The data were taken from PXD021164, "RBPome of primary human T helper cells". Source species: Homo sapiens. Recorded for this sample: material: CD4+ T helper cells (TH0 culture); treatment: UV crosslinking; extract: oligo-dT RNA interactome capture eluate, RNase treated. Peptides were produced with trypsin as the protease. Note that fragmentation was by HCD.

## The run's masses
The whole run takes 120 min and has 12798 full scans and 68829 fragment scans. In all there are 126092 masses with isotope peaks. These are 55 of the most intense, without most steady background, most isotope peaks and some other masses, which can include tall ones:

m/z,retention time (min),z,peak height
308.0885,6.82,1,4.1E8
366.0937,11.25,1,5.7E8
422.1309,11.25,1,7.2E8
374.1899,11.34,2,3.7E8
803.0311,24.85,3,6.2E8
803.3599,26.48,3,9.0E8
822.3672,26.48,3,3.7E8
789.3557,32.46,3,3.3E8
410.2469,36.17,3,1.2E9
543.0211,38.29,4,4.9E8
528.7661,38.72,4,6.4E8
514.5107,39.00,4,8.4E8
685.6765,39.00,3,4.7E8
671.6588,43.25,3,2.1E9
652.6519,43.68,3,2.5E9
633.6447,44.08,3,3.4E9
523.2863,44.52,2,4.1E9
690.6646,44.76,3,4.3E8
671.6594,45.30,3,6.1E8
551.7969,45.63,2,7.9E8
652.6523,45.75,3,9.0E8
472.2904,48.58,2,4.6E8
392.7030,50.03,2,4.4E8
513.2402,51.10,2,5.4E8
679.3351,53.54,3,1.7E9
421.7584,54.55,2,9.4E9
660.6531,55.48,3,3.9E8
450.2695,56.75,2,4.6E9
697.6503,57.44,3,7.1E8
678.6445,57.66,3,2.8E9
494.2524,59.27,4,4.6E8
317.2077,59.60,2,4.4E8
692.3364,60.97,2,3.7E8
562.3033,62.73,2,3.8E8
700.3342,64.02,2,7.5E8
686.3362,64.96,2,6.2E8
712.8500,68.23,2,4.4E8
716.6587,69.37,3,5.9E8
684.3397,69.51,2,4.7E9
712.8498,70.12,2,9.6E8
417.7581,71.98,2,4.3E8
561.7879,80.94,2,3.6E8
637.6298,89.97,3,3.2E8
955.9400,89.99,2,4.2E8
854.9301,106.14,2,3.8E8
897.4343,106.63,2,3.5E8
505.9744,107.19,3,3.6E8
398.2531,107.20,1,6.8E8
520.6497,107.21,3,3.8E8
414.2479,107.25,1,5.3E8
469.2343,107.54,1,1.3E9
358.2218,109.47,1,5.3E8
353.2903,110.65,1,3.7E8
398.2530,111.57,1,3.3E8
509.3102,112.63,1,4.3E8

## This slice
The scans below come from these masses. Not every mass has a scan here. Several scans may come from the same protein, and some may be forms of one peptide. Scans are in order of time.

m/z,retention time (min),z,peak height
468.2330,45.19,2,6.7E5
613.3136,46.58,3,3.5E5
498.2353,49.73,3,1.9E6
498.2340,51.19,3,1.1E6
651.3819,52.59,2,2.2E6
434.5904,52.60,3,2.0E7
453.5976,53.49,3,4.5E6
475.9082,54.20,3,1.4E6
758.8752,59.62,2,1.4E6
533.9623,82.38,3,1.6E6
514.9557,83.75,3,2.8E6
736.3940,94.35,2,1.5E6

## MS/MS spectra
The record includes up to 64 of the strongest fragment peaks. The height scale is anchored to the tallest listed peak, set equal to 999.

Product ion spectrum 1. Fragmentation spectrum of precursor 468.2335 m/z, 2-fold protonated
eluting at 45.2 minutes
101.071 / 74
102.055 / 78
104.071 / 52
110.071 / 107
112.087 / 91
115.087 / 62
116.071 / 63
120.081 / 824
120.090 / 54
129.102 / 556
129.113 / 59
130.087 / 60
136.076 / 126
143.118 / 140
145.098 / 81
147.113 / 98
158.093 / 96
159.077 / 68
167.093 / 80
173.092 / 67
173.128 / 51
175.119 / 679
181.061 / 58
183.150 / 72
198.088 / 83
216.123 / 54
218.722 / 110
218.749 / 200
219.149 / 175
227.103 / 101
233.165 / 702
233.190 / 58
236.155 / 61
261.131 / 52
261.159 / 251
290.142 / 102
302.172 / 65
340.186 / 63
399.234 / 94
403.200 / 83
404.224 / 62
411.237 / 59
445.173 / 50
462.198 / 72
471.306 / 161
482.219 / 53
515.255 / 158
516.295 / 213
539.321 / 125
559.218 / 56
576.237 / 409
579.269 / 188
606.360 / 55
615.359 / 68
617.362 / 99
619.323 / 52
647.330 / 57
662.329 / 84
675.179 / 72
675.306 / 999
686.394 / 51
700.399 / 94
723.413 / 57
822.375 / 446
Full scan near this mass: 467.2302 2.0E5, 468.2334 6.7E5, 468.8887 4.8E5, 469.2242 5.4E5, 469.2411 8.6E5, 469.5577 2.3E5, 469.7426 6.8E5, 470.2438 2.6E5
Putative peptide: IFVND(+57.02)DR
How sure: 65%
Runners-up: IFVNDD(+57.02)R (10%)
The doubt is over which residue is modified.
From: Interleukin enhancer-binding factor 3 (ILF3, Q12906), if the peptide is right
Fragments explained for the leading candidate:
imm. R-NH3: 112.087
imm. F: 120.081
imm. R: 129.113
y1-NH3: 158.093
y1: 175.119
a2: 233.165
b2: 261.159
y3-NH3: 445.173
y3: 462.198
y4: 576.237
y5: 675.306
y6: 822.375

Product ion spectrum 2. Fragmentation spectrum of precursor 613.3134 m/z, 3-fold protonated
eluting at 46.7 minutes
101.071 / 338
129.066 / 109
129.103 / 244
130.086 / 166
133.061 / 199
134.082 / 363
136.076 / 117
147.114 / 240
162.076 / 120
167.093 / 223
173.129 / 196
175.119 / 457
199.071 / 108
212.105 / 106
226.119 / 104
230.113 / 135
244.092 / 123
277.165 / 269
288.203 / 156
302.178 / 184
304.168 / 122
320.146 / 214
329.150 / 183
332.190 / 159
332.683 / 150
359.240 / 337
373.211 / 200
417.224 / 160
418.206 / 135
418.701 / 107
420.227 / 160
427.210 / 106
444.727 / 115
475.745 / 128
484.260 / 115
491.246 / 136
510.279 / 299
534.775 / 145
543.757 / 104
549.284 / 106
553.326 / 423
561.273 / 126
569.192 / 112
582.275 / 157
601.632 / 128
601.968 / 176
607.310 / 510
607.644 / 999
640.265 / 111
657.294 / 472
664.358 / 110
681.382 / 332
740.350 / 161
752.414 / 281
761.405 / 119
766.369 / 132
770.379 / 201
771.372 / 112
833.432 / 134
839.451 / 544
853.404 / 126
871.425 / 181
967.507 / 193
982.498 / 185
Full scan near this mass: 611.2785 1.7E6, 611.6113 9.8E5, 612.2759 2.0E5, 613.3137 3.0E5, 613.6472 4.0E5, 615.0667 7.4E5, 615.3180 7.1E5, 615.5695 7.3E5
Putative peptide: QQREDITQSAQH(+57.02)ALR
How sure: 90%
From: Interleukin enhancer-binding factor 3 (ILF3, Q12906)
Peaks accounted for:
a1: 101.071
y1: 175.119
int(TQ-H2O): 212.105
int(TQ): 230.113
y4^2: 277.165
y2: 288.203
b5-H2O^2: 320.146
b5^2: 329.150
y5-NH3^2: 332.683
y3: 359.240
y7^2: 420.227
b7-H2O^2: 427.210
y8-NH3^2: 475.745
y8^2: 484.260
b8-H2O^2: 491.246
y9^2: 534.775
b9^2: 543.757
y4: 553.326
p-H2O^3: 607.310
p-NH3^3: 607.644
b5-NH3: 640.265
b5: 657.294
y5-NH3: 664.358
y5: 681.382
b12^2: 740.350
y6: 752.414
b6: 770.379
y7: 839.451
b7-H2O: 853.404
b7: 871.425
y8: 967.507

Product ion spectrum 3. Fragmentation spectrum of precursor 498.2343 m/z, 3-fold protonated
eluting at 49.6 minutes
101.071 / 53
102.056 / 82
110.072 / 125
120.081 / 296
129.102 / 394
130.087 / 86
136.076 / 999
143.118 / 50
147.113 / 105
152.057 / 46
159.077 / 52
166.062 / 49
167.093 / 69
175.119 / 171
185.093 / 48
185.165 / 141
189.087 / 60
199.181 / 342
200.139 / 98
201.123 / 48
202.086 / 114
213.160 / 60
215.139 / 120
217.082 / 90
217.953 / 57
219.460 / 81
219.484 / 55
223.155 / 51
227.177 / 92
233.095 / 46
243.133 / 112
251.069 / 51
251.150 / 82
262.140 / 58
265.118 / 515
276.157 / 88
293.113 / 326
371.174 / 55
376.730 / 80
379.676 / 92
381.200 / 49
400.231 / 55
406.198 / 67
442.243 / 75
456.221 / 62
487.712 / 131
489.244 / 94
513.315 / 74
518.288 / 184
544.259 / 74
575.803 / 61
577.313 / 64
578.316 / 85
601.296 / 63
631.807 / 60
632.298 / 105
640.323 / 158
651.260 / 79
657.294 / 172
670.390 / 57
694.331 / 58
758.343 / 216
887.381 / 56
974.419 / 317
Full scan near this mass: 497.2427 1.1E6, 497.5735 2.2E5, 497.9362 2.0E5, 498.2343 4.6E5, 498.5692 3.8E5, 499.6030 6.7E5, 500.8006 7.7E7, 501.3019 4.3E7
Putative peptide: YELISETGGSH(+57.02)DK
How sure: 85%
From: Interleukin enhancer-binding factor 3 (ILF3, Q12906) (or a close relative)
Peaks accounted for:
imm. E: 102.056
imm. H: 110.072
y1-H2O: 129.102
y1-NH3: 130.087
imm. Y: 136.076
y1: 147.113
int(TG): 159.077
int(SE-CO): 189.087
int(LI-CO): 199.181
int(IS): 201.123
int(EL-CO): 215.139
int(SE): 217.082
int(LI): 227.177
int(EL): 243.133
y2: 262.140
a2: 265.118
b2: 293.113
y7^2: 379.676
b3: 406.198
y3: 456.221
y9^2: 487.712
y10^2: 544.259
y6: 657.294
y7: 758.343
y8: 887.381
y9: 974.419

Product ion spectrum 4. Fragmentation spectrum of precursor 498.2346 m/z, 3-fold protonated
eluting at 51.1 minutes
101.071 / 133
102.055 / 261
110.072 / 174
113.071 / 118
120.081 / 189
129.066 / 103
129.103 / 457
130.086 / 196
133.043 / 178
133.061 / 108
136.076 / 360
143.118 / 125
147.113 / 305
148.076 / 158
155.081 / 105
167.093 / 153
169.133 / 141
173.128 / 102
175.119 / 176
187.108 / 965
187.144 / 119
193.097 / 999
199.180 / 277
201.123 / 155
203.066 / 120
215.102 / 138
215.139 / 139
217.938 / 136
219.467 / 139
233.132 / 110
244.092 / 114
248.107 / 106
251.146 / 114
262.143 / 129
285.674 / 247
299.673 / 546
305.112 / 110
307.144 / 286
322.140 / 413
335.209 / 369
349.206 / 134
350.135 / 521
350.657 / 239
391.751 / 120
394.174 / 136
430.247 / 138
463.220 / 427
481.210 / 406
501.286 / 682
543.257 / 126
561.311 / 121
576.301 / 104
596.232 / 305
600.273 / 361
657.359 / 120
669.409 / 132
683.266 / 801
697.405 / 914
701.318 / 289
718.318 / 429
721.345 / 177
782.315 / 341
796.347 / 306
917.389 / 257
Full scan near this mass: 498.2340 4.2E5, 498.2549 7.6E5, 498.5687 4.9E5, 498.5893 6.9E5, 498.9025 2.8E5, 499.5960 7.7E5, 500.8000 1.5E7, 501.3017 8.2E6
Putative peptide: (+57.02)-YELISETGGSHDK
How sure: 55%
Runners-up: YE(+57.02)LISETGGSHDK (20%)
The doubt is over which residue is modified.
From: Interleukin enhancer-binding factor 3 (ILF3, Q12906) (or a close relative), if the peptide is right
Fragments explained for the leading candidate:
imm. E: 102.055
imm. H: 110.072
y1-H2O: 129.103
y1-NH3: 130.086
imm. Y: 136.076
y1: 147.113
a1: 193.097
y2: 262.143
a2: 322.140
b2: 350.135
b3: 463.220
y5: 543.257
b4: 576.301
y6: 600.273
y7: 701.318
y9: 917.389

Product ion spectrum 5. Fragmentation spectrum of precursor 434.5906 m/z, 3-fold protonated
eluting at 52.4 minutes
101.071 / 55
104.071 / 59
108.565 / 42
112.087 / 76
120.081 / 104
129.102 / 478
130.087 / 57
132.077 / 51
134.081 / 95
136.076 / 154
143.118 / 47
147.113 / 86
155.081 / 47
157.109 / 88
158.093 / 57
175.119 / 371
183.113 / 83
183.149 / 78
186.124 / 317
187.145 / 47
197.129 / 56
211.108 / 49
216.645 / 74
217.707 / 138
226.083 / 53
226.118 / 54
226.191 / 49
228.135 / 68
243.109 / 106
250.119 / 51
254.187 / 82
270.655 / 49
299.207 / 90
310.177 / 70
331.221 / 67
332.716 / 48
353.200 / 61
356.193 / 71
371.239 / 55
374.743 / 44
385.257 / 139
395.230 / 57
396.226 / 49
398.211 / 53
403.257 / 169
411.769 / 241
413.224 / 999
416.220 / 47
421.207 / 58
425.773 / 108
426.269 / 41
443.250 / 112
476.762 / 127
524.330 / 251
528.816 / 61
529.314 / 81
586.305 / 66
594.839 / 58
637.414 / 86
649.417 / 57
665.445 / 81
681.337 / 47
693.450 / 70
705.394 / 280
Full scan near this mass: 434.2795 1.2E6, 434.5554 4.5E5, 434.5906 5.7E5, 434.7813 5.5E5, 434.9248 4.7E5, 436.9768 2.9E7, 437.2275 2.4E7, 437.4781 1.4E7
Putative peptide: LNQLKPGLQYK
How sure: 99%
From: Interleukin enhancer-binding factor 3 (ILF3, Q12906)
Peaks accounted for:
imm. Q: 101.071
y1-H2O: 129.102
y1-NH3: 130.087
imm. Y: 136.076
y1: 147.113
b2-NH3: 211.108
b2: 228.135
y2: 310.177
y6^2: 353.200
b3: 356.193
y3-NH3: 421.207
y10^2: 594.839
y6: 705.394

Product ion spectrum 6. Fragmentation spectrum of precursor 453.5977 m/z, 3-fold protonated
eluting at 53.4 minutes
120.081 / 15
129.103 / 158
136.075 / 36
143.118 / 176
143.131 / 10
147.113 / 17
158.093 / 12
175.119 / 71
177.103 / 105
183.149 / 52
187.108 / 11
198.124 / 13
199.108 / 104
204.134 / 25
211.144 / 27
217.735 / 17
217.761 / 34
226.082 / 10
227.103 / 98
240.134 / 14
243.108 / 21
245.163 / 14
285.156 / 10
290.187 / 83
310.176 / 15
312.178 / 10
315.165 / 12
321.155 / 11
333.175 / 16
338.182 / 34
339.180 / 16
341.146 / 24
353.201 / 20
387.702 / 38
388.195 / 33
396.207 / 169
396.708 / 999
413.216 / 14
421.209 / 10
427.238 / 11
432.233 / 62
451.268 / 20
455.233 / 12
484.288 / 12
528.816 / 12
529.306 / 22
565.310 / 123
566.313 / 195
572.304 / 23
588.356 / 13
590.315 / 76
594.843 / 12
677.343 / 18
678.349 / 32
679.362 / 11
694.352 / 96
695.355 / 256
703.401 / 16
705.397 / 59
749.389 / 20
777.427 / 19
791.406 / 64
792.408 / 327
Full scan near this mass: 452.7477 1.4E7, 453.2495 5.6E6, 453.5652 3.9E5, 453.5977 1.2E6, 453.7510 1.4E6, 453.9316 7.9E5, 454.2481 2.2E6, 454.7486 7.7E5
Putative peptide: (+57.02)-LNQLKPGLQYK
How sure: 40%
From: Interleukin enhancer-binding factor 3 (ILF3, Q12906), if the peptide is right
Peaks accounted for:
y1-H2O: 129.103
imm. Y: 136.075
a1: 143.118
y1: 147.113
b2: 285.156
y2: 310.176
y6^2: 353.201
b3: 413.216
y3-NH3: 421.209
y9-NH3^2: 529.306
y10^2: 594.843
y6: 705.397

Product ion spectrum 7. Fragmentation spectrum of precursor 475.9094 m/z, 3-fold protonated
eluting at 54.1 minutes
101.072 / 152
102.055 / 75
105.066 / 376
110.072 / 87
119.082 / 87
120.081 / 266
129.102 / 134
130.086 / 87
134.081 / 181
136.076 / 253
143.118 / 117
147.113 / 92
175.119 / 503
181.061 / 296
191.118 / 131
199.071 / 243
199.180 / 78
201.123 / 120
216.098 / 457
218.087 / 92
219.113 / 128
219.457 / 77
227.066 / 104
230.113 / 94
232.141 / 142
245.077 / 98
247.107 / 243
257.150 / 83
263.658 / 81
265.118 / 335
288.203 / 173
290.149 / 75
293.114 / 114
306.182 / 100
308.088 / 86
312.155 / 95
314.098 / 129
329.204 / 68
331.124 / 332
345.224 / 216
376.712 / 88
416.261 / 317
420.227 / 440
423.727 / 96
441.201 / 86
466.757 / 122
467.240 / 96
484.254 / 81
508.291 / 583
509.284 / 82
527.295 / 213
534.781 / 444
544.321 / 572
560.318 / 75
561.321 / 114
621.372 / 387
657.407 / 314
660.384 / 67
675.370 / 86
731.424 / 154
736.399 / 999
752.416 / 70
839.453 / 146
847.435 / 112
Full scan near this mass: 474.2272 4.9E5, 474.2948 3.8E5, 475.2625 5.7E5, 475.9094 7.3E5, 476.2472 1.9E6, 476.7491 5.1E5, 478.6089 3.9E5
Putative peptide: none found

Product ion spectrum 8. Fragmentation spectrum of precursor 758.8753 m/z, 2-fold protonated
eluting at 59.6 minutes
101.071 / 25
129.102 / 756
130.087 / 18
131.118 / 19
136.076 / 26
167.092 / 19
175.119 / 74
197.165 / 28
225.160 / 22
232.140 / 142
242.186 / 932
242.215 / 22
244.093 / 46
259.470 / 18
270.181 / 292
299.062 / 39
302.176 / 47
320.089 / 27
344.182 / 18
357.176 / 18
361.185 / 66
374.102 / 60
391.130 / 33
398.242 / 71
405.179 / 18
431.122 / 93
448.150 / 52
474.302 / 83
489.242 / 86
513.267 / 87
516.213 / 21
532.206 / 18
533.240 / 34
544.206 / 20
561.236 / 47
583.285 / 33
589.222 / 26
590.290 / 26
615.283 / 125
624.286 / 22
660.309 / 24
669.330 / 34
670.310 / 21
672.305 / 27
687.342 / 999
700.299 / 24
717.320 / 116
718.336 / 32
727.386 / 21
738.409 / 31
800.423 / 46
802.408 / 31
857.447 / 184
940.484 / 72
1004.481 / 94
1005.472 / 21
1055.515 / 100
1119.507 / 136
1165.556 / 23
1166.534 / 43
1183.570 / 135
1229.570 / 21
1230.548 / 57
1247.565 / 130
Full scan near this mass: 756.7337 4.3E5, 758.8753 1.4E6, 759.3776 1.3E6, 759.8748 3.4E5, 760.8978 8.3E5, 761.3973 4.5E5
Putative peptide: (+57.02)-VLQDM(+15.99)GLPTGAEGR
How sure: 55%
From: Interleukin enhancer-binding factor 3 (ILF3, Q12906), if the peptide is right
Peaks accounted for:
imm. Q: 101.071
a1: 129.102
y1: 175.119
y2: 232.140
a2: 242.186
int(QD): 244.093
b2: 270.181
int(DM(+15.99)G): 320.089
int(LQD): 357.176
y3: 361.185
int(QDM(+15.99)): 391.130
b3: 398.242
int(QDM(+15.99)G): 448.150
y5: 489.242
b4: 513.267
y6: 590.290
y12-H2O^2: 615.283
y12^2: 624.286
b5: 660.309
y7-H2O: 669.330
y7-NH3: 670.310
y7: 687.342
b6-NH3: 700.299
b6: 717.320
y8: 800.423
y9: 857.447
y10-CH4SO: 940.484
y10: 1004.481
y11-CH4SO: 1055.515
y11: 1119.507
y12-CH4SO: 1183.570
y12-H2O: 1229.570
y12-NH3: 1230.548
y12: 1247.565

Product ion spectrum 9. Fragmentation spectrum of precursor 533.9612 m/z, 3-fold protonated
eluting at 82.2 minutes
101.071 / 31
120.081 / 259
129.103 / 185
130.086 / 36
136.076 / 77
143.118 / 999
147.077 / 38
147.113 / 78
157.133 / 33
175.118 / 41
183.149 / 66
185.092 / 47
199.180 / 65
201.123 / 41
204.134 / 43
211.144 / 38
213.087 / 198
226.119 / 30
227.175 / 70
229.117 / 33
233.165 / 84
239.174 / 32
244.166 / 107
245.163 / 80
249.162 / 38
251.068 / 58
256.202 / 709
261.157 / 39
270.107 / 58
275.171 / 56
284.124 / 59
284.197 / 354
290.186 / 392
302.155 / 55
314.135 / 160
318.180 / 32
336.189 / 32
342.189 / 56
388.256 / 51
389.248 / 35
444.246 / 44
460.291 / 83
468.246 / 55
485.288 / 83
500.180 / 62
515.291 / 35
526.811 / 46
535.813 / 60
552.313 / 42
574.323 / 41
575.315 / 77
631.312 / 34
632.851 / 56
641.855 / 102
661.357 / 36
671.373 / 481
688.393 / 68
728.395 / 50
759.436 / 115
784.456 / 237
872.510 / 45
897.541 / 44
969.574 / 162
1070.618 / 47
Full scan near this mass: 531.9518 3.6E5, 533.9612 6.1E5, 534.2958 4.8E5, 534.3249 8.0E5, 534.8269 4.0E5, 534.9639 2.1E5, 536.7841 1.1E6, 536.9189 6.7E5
Putative peptide: (+57.02)-LFPDTPLALDANKK
How sure: 70%
From: Interleukin enhancer-binding factor 3 (ILF3, Q12906), if the peptide is right
Peaks accounted for:
imm. F: 120.081
y1-H2O: 129.103
y1-NH3: 130.086
a1: 143.118
y1: 147.113
int(PL-CO): 183.149
int(PD-CO): 185.092
int(LD-CO): 201.123
int(PL): 211.144
int(PD): 213.087
int(LD): 229.117
a2: 290.186
int(PDT): 314.135
b2: 318.180
y6-NH3^2: 336.189
y3: 389.248
y4: 460.291
y9^2: 485.288
y10-H2O^2: 526.811
y10^2: 535.813
y5: 575.315
b5: 631.312
y12-H2O^2: 632.851
y12^2: 641.855
y6-NH3: 671.373
y6: 688.393
y7: 759.436
y8: 872.510
y9: 969.574
y10: 1070.618

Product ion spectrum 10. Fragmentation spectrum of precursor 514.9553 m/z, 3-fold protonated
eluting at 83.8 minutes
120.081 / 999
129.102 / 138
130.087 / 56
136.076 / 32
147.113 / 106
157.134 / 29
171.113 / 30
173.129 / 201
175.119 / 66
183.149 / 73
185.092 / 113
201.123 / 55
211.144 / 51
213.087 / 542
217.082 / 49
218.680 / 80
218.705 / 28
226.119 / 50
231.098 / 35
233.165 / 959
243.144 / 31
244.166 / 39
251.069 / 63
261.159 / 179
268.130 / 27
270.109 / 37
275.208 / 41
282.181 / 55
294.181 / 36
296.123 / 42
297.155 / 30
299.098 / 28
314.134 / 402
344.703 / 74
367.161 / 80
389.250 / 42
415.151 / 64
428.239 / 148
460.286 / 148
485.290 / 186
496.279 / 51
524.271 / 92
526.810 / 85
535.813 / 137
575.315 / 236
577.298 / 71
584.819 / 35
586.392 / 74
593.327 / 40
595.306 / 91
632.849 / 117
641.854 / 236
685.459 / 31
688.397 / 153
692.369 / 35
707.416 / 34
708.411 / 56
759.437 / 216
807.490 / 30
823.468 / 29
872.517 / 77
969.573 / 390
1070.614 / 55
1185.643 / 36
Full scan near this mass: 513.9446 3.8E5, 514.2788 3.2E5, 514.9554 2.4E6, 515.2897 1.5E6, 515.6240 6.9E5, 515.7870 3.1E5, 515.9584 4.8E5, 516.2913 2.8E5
Putative peptide: LFPDTPLALDANKK
How sure: 99%
From: Interleukin enhancer-binding factor 3 (ILF3, Q12906)
Peaks accounted for:
imm. F: 120.081
y1-H2O: 129.102
y1-NH3: 130.087
y1: 147.113
int(PL-CO): 183.149
int(PD-CO): 185.092
int(PL): 211.144
int(PD): 213.087
int(DT): 217.082
a2: 233.165
int(NK): 243.144
b2: 261.159
y2: 275.208
int(PLA): 282.181
int(PDT-H2O): 296.123
int(PDT): 314.134
y6^2: 344.703
y3: 389.250
y12^3: 428.239
y4: 460.286
y9^2: 485.290
int(PDTPL): 524.271
y10-H2O^2: 526.810
y10^2: 535.813
y5: 575.315
y11-NH3^2: 584.819
y11^2: 593.327
int(PDTPLA): 595.306
y12-H2O^2: 632.849
y12^2: 641.854
y6: 688.397
y7: 759.437
y8: 872.517
y9: 969.573
y10: 1070.614
y11: 1185.643

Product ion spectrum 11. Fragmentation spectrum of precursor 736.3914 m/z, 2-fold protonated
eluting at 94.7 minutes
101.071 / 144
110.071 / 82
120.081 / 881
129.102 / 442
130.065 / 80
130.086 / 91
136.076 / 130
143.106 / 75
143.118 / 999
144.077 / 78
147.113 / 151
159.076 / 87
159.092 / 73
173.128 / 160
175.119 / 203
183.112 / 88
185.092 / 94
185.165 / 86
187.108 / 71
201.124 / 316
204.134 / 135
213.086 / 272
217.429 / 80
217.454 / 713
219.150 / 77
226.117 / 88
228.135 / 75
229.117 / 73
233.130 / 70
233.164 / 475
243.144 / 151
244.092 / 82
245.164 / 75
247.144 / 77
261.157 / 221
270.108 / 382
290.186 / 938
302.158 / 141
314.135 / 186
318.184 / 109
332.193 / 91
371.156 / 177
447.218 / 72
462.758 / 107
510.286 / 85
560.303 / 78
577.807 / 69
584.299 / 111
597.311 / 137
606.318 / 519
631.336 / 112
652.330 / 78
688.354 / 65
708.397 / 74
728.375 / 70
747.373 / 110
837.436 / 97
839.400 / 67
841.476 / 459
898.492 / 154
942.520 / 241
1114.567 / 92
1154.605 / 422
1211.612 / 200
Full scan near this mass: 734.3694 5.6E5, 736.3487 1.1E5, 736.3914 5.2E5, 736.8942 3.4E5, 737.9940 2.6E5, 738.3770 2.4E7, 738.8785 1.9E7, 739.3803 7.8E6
Putative peptide: LFPD(+57.02)TPLALDANK
How sure: 45%
Runners-up: (+57.02)-LFPDTPLALDANK (30%)
The doubt is over which residue is modified.
From: Interleukin enhancer-binding factor 3 (ILF3, Q12906), if the peptide is right
Fragments explained for the leading candidate:
imm. F: 120.081
y1-H2O: 129.102
y1-NH3: 130.086
y1: 147.113
a2: 233.164
y2-H2O: 243.144
b2: 261.157
y3: 332.193
int(PD(+57.02)T): 371.156
y4: 447.218
y9-H2O^2: 462.758
y5: 560.303
y11-H2O^2: 597.311
y11^2: 606.318
y6: 631.336
int(PD(+57.02)TPLA): 652.330
b6: 728.375
y8: 841.476
y9: 942.520
y10: 1114.567
b11: 1211.612

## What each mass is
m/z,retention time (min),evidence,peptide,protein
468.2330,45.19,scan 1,IFVND(+57.02)DR (uncertain),"ILF3, if the peptide is right"
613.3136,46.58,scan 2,QQREDITQSAQH(+57.02)ALR,ILF3
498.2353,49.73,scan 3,YELISETGGSH(+57.02)DK,ILF3 (or a close relative)
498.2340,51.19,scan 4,(+57.02)-YELISETGGSHDK (uncertain),"ILF3 (or a close relative), if the peptide is right"
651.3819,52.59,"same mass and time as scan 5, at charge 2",LNQLKPGLQYK,ILF3
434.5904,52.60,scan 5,LNQLKPGLQYK,ILF3
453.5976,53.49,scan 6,(+57.02)-LNQLKPGLQYK (only a guess),"ILF3, if the peptide is right"
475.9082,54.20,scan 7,unlabelled,-
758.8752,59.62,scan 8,(+57.02)-VLQDM(+15.99)GLPTGAEGR (uncertain),"ILF3, if the peptide is right"
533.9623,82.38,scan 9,(+57.02)-LFPDTPLALDANKK (uncertain),"ILF3, if the peptide is right"
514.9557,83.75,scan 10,LFPDTPLALDANKK,ILF3
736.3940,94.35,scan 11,LFPD(+57.02)TPLALDANK (only a guess),"ILF3, if the peptide is right"

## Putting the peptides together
- Scans 2, 3, 5 and 10: 4 peptides of Interleukin enhancer-binding factor 3 (ILF3, Q12906). These scans cover residues 309-323, 409-419, 541-553 and 588-601 of its 894 residues. 1 of the peptides could also come from a close relative. Scans 1, 4, 6, 8, 9 and 11 may belong here too.